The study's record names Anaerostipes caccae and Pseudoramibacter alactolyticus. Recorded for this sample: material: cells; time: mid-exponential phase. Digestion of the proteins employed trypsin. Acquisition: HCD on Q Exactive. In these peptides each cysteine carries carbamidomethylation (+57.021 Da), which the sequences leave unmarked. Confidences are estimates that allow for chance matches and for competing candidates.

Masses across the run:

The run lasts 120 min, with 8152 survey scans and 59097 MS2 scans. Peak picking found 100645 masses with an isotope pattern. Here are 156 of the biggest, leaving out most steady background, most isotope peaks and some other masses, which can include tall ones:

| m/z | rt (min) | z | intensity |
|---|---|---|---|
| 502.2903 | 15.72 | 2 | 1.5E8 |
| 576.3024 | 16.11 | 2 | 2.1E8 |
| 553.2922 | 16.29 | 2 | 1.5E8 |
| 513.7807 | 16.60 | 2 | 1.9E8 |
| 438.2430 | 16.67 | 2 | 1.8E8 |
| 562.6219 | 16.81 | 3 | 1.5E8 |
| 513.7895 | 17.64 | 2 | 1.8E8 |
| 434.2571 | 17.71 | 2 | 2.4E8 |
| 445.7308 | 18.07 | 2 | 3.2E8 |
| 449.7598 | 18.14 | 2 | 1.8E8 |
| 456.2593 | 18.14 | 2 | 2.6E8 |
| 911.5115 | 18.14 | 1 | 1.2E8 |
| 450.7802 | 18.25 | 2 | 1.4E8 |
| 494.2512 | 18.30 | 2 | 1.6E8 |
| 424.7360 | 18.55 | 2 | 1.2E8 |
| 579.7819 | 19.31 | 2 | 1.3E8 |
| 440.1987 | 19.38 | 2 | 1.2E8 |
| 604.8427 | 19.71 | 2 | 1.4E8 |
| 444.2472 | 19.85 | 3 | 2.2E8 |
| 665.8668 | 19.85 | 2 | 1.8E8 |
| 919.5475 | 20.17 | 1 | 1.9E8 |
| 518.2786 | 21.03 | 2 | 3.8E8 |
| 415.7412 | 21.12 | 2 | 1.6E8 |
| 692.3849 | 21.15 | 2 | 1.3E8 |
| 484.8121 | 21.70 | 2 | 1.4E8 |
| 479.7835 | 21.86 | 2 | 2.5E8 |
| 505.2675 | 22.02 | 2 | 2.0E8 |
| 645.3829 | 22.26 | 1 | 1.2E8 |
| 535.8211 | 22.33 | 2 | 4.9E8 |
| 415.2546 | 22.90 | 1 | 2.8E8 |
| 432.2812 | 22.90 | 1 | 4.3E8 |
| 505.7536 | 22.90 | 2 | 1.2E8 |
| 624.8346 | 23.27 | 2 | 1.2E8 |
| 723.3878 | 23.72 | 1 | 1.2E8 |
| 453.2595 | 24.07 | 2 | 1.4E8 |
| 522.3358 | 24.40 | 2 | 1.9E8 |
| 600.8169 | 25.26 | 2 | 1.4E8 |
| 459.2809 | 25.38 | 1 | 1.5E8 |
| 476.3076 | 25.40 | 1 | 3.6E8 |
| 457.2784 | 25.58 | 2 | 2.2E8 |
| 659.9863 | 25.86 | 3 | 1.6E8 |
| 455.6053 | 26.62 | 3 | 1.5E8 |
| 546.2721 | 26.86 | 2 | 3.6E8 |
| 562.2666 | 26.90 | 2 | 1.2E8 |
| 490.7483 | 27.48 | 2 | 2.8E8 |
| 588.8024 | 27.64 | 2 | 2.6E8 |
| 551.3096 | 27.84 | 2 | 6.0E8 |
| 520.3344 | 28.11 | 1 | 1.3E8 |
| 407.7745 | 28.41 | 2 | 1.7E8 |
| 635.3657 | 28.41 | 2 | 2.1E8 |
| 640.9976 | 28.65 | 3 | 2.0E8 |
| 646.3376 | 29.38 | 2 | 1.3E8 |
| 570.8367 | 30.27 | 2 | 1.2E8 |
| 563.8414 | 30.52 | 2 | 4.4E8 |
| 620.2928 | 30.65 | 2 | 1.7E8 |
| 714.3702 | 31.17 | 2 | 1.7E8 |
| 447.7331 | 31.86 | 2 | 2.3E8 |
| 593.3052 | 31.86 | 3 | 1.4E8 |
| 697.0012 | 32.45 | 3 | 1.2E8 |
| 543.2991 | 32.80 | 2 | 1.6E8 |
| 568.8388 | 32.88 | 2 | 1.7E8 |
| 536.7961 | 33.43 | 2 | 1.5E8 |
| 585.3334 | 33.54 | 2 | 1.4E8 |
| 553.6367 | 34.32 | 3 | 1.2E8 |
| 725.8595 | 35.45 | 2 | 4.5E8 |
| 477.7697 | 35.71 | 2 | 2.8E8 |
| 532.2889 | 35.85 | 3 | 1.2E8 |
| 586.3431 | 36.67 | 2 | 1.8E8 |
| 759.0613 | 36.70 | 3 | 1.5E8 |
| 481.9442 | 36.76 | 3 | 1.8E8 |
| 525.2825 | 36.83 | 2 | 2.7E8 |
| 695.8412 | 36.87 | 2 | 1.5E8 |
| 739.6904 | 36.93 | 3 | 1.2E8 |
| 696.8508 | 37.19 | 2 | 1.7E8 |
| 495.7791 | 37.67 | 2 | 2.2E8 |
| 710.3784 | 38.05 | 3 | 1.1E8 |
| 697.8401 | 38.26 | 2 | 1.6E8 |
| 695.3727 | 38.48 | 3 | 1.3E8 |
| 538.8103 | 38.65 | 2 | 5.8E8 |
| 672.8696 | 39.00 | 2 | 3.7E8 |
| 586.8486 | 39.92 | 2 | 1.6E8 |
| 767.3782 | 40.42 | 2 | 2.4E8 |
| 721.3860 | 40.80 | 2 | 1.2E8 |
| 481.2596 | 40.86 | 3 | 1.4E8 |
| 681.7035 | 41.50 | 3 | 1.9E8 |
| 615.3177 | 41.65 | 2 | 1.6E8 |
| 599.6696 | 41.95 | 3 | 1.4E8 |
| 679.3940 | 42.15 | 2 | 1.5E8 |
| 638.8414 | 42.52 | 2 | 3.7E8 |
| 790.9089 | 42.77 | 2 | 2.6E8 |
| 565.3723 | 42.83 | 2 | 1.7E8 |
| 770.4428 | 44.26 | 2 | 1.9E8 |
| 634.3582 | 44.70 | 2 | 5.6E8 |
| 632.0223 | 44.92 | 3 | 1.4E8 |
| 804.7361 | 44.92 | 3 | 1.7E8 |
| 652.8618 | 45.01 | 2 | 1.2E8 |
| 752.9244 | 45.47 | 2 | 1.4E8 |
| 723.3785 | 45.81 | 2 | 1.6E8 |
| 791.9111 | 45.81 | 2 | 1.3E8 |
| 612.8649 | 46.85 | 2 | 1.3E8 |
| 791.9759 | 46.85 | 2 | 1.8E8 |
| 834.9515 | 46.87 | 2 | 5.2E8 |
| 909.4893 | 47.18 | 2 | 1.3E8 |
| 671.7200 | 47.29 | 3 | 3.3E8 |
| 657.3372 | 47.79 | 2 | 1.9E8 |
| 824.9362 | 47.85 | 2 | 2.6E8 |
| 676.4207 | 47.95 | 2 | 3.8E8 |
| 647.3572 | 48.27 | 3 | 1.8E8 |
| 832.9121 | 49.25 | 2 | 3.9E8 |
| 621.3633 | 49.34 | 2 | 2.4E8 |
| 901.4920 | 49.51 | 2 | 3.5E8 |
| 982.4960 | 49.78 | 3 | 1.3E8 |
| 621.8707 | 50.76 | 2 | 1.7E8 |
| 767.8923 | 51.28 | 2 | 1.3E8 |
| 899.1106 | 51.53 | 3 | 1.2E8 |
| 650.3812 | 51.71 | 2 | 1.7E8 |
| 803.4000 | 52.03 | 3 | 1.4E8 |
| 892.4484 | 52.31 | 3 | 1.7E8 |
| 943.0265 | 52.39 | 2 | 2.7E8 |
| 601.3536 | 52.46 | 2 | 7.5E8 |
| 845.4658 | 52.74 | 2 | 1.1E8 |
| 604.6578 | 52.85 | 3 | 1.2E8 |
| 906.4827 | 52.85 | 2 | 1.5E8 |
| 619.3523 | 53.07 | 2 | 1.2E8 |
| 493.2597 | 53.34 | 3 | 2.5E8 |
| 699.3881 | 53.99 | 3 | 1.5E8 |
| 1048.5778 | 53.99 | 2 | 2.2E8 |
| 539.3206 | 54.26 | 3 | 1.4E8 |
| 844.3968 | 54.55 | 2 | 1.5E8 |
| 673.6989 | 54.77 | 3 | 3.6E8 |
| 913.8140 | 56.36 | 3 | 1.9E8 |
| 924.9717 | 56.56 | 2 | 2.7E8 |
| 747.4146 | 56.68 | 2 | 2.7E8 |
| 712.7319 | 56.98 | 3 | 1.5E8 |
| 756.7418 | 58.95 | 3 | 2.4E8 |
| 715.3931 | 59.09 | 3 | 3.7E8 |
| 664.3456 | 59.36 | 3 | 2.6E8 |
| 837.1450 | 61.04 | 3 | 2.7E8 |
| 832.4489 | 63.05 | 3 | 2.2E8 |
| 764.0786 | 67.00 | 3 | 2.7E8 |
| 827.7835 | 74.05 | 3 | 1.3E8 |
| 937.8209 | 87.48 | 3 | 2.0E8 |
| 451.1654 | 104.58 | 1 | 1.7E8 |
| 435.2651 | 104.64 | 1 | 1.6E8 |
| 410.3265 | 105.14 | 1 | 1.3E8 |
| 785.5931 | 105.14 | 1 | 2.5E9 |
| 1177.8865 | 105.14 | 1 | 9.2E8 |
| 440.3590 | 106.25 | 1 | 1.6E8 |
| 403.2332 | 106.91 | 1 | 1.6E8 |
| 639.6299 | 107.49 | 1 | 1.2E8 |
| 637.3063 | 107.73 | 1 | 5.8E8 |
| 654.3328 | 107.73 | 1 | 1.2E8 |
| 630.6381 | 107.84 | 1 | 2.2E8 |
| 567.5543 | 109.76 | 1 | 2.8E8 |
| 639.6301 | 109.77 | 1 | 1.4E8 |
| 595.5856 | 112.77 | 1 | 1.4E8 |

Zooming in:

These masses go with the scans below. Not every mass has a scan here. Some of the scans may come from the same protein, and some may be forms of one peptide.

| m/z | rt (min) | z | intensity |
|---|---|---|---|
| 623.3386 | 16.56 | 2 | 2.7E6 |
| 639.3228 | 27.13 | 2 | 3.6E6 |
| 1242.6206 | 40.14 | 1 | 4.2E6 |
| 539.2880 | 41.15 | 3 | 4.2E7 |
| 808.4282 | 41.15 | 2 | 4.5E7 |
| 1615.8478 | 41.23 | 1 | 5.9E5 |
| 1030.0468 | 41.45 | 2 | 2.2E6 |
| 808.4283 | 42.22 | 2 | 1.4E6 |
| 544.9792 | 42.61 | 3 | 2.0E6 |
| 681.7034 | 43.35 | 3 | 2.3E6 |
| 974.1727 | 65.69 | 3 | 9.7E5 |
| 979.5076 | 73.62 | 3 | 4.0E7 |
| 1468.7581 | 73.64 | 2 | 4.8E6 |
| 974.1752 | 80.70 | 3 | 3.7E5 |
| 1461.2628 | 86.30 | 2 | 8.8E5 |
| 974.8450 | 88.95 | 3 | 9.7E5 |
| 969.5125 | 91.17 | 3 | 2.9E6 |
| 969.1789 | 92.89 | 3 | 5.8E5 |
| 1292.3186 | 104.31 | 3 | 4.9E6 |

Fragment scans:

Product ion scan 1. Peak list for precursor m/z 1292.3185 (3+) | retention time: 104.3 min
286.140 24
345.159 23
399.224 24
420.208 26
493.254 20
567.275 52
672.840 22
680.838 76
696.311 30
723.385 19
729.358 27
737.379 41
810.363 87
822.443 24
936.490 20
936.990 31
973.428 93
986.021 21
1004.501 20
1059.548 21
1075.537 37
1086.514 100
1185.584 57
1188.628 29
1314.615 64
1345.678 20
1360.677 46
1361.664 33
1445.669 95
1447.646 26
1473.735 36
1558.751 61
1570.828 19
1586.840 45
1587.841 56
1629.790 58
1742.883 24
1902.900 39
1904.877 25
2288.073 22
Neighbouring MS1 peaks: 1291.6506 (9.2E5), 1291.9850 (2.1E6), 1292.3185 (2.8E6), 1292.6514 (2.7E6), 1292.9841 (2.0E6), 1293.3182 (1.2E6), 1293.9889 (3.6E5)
Identified fragments:
ion	m/z
internal LGD	286.140
internal CLA	345.159
internal LGDL	399.224
y4	420.208
b5	493.254
y5	567.275
b14 2+	680.838
y6	696.311
b15 2+	737.379
y7	810.363
b17 2+	822.443
b19 2+	936.490
b19 2+ isotope	936.990
y8	973.428
b20 2+	986.021
b10	1004.501
b11	1075.537
y9	1086.514
y10	1185.584
b12	1188.628
y11	1314.615
b14	1360.677
y12	1445.669
b15	1473.735
y13	1558.751
b16	1586.840
b16 isotope	1587.841
y14	1629.790
y15	1742.883
y16	1902.900
Candidate: LGANHPM(ox)GPLALGDLIGLDVCLAIMEVLYNEFGDTK isolated at M+2
Match probability: 0.85
Close rivals: LGANHPMGP(ox)LALGDLIGLDVCLAIMEVLYNEFGDTK isolated at M+2, probability 0.05; LGANHP(ox)MGPLALGDLIGLDVCLAIMEVLYNEFGDTK isolated at M+2, probability 0.05
From: 3-hydroxybutyryl-CoA dehydrogenase (ANACAC_00254, B0M9N2, Anaerostipes caccae)

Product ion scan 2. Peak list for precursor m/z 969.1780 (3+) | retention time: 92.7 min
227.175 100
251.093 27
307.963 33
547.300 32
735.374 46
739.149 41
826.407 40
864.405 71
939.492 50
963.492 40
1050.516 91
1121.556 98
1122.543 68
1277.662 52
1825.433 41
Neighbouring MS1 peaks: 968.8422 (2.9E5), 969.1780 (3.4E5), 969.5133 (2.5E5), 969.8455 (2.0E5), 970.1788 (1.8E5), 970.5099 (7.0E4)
Identified fragments:
ion	m/z
b2	227.175
y7	735.374
y8	864.405
y9	963.492
y10	1050.516
y11	1121.556
y13	1277.662
Candidate: ILIPMINEAIGIYADGVASVEGIDTAMK isolated at M+1
Match probability: 0.85
From: 3-hydroxybutyryl-CoA dehydrogenase (ANACAC_00254, B0M9N2, Anaerostipes caccae)

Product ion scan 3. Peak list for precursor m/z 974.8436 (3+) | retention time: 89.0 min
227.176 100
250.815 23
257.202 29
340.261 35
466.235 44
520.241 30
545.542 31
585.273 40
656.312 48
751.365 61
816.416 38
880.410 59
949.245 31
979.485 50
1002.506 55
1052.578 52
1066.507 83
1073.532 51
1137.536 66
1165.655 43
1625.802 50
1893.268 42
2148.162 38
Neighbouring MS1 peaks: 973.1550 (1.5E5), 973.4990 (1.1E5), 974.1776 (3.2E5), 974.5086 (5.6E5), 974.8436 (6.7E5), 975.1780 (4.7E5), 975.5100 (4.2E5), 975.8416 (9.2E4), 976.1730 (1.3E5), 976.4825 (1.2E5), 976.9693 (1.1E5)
Identified fragments:
ion	m/z
b2	227.176
b3	340.261
y4	466.235
internal PMINE	585.273
internal PMINEA	656.312
y7	751.365
y8-CH4SO	816.416
y8	880.410
y9	979.485
y10-CH4SO	1002.506
y10	1066.507
y11	1137.536
b11	1165.655
Candidate: ILIPMINEAIGIYADGVASVEGIDTAM(ox)K isolated at M+2
Match probability: 0.85
From: 3-hydroxybutyryl-CoA dehydrogenase (ANACAC_00254, B0M9N2, Anaerostipes caccae)

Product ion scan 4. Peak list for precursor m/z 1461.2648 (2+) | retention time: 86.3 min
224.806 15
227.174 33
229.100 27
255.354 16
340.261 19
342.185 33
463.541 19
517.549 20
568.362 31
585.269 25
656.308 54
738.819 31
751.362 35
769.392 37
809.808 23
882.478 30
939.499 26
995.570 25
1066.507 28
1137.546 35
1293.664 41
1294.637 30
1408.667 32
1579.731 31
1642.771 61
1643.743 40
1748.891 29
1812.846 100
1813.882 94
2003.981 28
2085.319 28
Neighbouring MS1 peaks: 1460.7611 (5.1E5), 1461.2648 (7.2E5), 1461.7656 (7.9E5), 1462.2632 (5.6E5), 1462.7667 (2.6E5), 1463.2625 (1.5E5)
Identified fragments:
ion	m/z
b2	227.174
b3	340.261
internal IPM	342.185
b5	568.362
internal PMINE	585.269
internal PMINEA	656.308
y7	751.362
b9	995.570
y10	1066.507
y11	1137.546
y14	1408.667
y16	1642.771
y18	1812.846
Candidate: ILIPMINEAIGIYADGVASVEGIDTAM(ox)K isolated at M+1
Match probability: 0.90
From: 3-hydroxybutyryl-CoA dehydrogenase (ANACAC_00254, B0M9N2, Anaerostipes caccae)

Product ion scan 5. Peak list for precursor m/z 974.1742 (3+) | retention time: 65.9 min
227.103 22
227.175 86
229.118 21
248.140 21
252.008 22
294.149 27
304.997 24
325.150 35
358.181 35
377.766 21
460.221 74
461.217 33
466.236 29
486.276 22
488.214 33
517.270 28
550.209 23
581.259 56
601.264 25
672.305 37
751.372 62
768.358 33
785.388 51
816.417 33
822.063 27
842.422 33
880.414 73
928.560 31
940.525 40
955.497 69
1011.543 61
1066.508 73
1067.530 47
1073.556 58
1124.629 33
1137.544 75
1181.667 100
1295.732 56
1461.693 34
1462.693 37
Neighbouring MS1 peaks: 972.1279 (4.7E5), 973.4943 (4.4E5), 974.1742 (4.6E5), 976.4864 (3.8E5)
Identified fragments:
ion	m/z
b2	227.175
y2	294.149
y4	466.236
internal MINE	488.214
y5	581.259
y7	751.372
y8	880.414
y10	1066.508
y11-CH4SO	1073.556
y11	1137.544
y15-H2O	1461.693
y15-NH3	1462.693
Candidate: ILIPMINEAIGIYADGVASVEGIDTAM(ox)K
Match probability: 0.90
From: 3-hydroxybutyryl-CoA dehydrogenase (ANACAC_00254, B0M9N2, Anaerostipes caccae)

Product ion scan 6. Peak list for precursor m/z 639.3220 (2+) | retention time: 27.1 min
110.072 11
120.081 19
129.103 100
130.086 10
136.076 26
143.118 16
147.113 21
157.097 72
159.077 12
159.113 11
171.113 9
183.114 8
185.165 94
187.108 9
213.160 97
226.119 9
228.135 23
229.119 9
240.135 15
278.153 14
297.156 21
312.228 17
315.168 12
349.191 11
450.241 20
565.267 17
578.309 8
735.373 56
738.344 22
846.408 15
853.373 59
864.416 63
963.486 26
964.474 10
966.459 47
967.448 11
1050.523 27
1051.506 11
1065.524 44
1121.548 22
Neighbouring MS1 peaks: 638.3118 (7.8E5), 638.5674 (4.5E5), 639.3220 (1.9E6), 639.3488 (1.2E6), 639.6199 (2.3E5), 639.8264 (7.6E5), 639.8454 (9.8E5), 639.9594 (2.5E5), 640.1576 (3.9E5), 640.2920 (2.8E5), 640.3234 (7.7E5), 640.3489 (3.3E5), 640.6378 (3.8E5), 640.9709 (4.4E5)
Identified fragments:
ion	m/z
a2	129.103
y1-NH3	130.086
internal VA-CO	143.118
y1	147.113
b2	157.097
internal AS	159.077
internal SV-CO	159.113
internal VA	171.113
internal SV	187.108
b3	228.135
internal VE	229.119
y2	278.153
b4-H2O	297.156
b4	315.168
y3	349.191
y4	450.241
y5	565.267
y7	735.373
y8-H2O	846.408
y8	864.416
y9	963.486
y10	1050.523
y11	1121.548
Candidate: GVASVEGIDTAMK
Match probability: 0.99
From: 3-hydroxybutyryl-CoA dehydrogenase (ANACAC_00254, B0M9N2, Anaerostipes caccae)

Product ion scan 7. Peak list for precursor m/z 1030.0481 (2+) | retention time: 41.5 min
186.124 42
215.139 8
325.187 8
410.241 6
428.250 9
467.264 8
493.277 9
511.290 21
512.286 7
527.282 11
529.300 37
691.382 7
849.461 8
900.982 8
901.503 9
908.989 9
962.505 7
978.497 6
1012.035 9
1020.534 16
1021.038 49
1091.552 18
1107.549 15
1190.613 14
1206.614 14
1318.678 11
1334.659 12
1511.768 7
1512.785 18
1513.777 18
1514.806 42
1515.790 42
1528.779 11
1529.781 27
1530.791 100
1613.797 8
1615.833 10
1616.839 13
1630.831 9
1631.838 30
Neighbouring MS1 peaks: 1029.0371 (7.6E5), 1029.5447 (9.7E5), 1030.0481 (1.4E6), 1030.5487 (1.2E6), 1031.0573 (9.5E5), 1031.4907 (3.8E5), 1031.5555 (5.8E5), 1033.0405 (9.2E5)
Identified fragments:
ion	m/z
internal GK	186.124
a2	215.139
b4-H2O	410.241
b4	428.250
b5-H2O	511.290
b5	529.300
y6	691.382
y17 2+	908.989
y9	962.505
prec-H2O 2+	1021.038
y10	1091.552
y11	1190.613
y12	1318.678
y14-H2O	1512.785
y14-NH3	1513.777
y14	1530.791
y15	1631.838
Candidate: EIGKTP(ox)VQVEEAAGFVVNR
Match probability: 0.30
From: 3-hydroxybutyryl-CoA dehydrogenase (ANACAC_00254, B0M9N2, Anaerostipes caccae), if the peptide is right

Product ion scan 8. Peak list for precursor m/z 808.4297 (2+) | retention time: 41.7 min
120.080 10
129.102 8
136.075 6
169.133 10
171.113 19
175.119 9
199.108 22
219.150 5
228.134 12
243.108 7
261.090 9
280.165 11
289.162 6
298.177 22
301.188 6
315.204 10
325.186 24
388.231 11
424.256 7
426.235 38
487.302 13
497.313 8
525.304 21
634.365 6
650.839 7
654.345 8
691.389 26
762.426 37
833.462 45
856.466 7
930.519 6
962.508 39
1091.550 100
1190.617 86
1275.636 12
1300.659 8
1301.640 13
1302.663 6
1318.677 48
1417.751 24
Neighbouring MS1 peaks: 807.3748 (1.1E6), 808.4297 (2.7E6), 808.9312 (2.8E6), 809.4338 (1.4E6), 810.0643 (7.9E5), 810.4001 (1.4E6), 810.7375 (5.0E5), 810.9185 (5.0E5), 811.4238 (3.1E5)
Identified fragments:
ion	m/z
imm. F	120.080
a2	171.113
y1	175.119
b2	199.108
internal VQ	228.134
b3-H2O	280.165
y2	289.162
b3	298.177
internal PVQ	325.186
y3	388.231
internal PVQV	424.256
b4	426.235
y4	487.302
a5	497.313
b5	525.304
y5	634.365
y12-H2O 2+	650.839
b6	654.345
y6	691.389
y7	762.426
y8	833.462
y9	962.508
y10	1091.550
y11	1190.617
y12-H2O	1300.659
y12-NH3	1301.640
y12	1318.677
y13	1417.751
Candidate: TPVQVEEAAGFVVNR
Match probability: 0.99
From: 3-hydroxybutyryl-CoA dehydrogenase (ANACAC_00254, B0M9N2, Anaerostipes caccae)

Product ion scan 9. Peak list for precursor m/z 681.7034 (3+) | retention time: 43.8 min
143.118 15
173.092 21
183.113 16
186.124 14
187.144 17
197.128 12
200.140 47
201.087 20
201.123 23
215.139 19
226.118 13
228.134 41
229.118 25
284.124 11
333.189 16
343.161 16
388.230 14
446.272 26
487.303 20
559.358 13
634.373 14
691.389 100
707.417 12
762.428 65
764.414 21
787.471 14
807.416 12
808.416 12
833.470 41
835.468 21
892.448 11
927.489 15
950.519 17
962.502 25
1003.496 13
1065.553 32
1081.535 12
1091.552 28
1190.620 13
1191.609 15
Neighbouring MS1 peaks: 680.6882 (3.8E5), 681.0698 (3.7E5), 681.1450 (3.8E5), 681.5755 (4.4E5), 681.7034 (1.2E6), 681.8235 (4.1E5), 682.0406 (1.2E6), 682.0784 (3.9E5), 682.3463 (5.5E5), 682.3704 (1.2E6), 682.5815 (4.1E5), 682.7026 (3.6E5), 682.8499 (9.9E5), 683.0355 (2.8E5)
Compared with scan 8, the neutral mass is about 427.24 Da heavier. Recurring here: that scan's y4, y5, y6, y7, y8, y9, y10 and y11.
Identified fragments:
ion	m/z
internal EA-CO	173.092
internal GK	186.124
internal PV	197.128
internal VQ-CO	200.140
internal EA	201.087
internal VE-CO	201.123
a2	215.139
internal VQ	228.134
internal VE	229.118
y3	388.230
y4	487.303
y5	634.373
y6	691.389
b7-H2O	707.417
y7	762.428
y15 2+	808.416
y8	833.470
b8-H2O	835.468
y9	962.502
y10	1091.552
y11	1190.620
Candidate: EIGKTPVQVEEAAGFVVNR
Match probability: 0.99
From: 3-hydroxybutyryl-CoA dehydrogenase (ANACAC_00254, B0M9N2, Anaerostipes caccae)

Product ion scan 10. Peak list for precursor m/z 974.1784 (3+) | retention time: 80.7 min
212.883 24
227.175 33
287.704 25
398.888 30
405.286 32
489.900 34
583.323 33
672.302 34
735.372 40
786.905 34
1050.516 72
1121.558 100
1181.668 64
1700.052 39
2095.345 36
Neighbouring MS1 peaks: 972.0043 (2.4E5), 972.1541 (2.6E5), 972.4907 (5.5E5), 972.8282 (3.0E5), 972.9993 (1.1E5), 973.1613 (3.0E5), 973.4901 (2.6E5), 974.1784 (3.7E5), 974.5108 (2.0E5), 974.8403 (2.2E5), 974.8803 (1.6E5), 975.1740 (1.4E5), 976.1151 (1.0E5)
Relative to scan 6, the neutral mass is about 1642.88 Da heavier. Recurring here: scan 6's y7, y10 and y11.
Identified fragments:
ion	m/z
b2	227.175
internal PM(ox)INEA	672.302
y7	735.372
y10	1050.516
y11	1121.558
b11	1181.668
Candidate: ILIPM(ox)INEAIGIYADGVASVEGIDTAMK
Match probability: 0.60
From: 3-hydroxybutyryl-CoA dehydrogenase (ANACAC_00254, B0M9N2, Anaerostipes caccae), if the peptide is right

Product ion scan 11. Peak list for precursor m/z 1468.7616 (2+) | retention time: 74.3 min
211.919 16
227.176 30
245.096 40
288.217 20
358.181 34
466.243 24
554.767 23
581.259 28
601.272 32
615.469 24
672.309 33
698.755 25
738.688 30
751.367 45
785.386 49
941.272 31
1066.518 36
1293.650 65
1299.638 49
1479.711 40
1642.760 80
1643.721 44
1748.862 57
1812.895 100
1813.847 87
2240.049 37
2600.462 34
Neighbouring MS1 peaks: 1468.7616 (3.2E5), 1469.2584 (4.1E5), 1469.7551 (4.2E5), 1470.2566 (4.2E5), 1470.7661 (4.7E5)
Against scan 5, the neutral mass is about 16.01 Da heavier. Shared peaks include that scan's b2, y5, y7 and y10.
Identified fragments:
ion	m/z
b2	227.176
internal PM(ox)	245.096
internal IPM(ox)	358.181
y5	581.259
y7	751.367
y10	1066.518
y13	1293.650
y15	1479.711
y16	1642.760
y18	1812.895
y22	2240.049
Candidate: ILIPM(ox)INEAIGIYADGVASVEGIDTAM(ox)K
Match probability: 0.90
From: 3-hydroxybutyryl-CoA dehydrogenase (ANACAC_00254, B0M9N2, Anaerostipes caccae)

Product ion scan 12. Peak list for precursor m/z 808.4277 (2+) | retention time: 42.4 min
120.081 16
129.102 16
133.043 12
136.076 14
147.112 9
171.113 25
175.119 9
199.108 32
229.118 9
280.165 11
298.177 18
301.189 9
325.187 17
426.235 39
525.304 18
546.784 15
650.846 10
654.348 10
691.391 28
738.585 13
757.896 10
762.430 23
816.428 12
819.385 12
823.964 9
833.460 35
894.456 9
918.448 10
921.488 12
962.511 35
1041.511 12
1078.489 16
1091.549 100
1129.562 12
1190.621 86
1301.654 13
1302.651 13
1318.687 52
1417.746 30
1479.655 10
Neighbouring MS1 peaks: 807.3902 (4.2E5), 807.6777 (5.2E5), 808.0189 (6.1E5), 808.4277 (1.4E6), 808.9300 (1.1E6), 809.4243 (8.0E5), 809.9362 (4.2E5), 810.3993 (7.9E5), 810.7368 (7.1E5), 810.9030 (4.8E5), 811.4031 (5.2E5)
The same precursor as scan 8. Shared peaks include that scan's y6, y7, y8, y9, y10, y11, y12 and y13.
Identified fragments:
ion	m/z
imm. F	120.081
a2	171.113
y1	175.119
b2	199.108
internal VE	229.118
b3-H2O	280.165
b3	298.177
internal PVQ	325.187
b4	426.235
b5	525.304
b6	654.348
y6	691.391
y14 2+	757.896
y7	762.430
y8	833.460
y9	962.511
y10	1091.549
b11	1129.562
y11	1190.621
y12-NH3	1301.654
y12-NH3 isotope	1302.651
y12	1318.687
y13	1417.746
Candidate: TPVQVEEAAGFVVNR
Match probability: 0.99
From: 3-hydroxybutyryl-CoA dehydrogenase (ANACAC_00254, B0M9N2, Anaerostipes caccae)

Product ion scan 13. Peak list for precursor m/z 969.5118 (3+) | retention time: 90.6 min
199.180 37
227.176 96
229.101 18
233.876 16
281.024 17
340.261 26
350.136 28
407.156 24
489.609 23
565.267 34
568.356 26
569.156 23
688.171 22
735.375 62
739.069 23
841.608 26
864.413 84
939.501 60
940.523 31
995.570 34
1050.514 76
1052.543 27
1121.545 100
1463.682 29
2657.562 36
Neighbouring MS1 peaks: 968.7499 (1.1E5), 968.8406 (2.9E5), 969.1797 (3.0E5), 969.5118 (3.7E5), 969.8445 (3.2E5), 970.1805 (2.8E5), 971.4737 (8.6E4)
Identified fragments:
ion	m/z
a2	199.180
b2	227.176
internal PM	229.101
b3	340.261
internal YAD	350.136
internal YADG	407.156
y5	565.267
b5	568.356
y7	735.375
y8	864.413
b9	995.570
y10	1050.514
y11	1121.545
y15	1463.682
Candidate: ILIPMINEAIGIYADGVASVEGIDTAMK isolated at M+2
Match probability: 0.90
From: 3-hydroxybutyryl-CoA dehydrogenase (ANACAC_00254, B0M9N2, Anaerostipes caccae)

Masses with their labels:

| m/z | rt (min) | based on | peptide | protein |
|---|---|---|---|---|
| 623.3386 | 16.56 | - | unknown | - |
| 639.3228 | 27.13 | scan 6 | GVASVEGIDTAMK | 3-hydroxybutyryl-CoA dehydrogenase (B0M9N2) |
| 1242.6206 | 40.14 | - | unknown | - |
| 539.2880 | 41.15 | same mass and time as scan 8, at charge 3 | TPVQVEEAAGFVVNR | 3-hydroxybutyryl-CoA dehydrogenase (B0M9N2) |
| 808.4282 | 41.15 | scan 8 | TPVQVEEAAGFVVNR | 3-hydroxybutyryl-CoA dehydrogenase (B0M9N2) |
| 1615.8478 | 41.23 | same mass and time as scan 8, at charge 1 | TPVQVEEAAGFVVNR | 3-hydroxybutyryl-CoA dehydrogenase (B0M9N2) |
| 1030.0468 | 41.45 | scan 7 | EIGKTP(ox)VQVEEAAGFVVNR (only a guess) | 3-hydroxybutyryl-CoA dehydrogenase (B0M9N2), if the peptide is right |
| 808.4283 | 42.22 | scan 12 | TPVQVEEAAGFVVNR | 3-hydroxybutyryl-CoA dehydrogenase (B0M9N2) |
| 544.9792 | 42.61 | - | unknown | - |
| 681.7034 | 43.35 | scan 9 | EIGKTPVQVEEAAGFVVNR | 3-hydroxybutyryl-CoA dehydrogenase (B0M9N2) |
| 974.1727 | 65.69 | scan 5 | ILIPMINEAIGIYADGVASVEGIDTAM(ox)K | 3-hydroxybutyryl-CoA dehydrogenase (B0M9N2) |
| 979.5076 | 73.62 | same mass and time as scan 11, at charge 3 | ILIPM(ox)INEAIGIYADGVASVEGIDTAM(ox)K | 3-hydroxybutyryl-CoA dehydrogenase (B0M9N2) |
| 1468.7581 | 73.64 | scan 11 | ILIPM(ox)INEAIGIYADGVASVEGIDTAM(ox)K | 3-hydroxybutyryl-CoA dehydrogenase (B0M9N2) |
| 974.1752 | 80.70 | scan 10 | ILIPM(ox)INEAIGIYADGVASVEGIDTAMK (uncertain) | 3-hydroxybutyryl-CoA dehydrogenase (B0M9N2), if the peptide is right |
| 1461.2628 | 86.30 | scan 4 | ILIPMINEAIGIYADGVASVEGIDTAM(ox)K isolated at M+1 | 3-hydroxybutyryl-CoA dehydrogenase (B0M9N2) |
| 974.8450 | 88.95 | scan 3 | ILIPMINEAIGIYADGVASVEGIDTAM(ox)K isolated at M+2 | 3-hydroxybutyryl-CoA dehydrogenase (B0M9N2) |
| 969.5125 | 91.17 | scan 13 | ILIPMINEAIGIYADGVASVEGIDTAMK isolated at M+2 | 3-hydroxybutyryl-CoA dehydrogenase (B0M9N2) |
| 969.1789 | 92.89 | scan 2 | ILIPMINEAIGIYADGVASVEGIDTAMK isolated at M+1 | 3-hydroxybutyryl-CoA dehydrogenase (B0M9N2) |
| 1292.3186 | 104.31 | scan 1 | LGANHPM(ox)GPLALGDLIGLDVCLAIMEVLYNEFGDTK isolated at M+2 (site uncertain) | 3-hydroxybutyryl-CoA dehydrogenase (B0M9N2) |

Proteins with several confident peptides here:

- Scans 1, 2, 3, 4, 5, 6, 8, 9, 11, 12 and 13: 5 peptides of 3-hydroxybutyryl-CoA dehydrogenase (ANACAC_00254, B0M9N2, Anaerostipes caccae). These scans cover residues 168-250 of its 279 residues. Scans 7 and 10 may belong here too.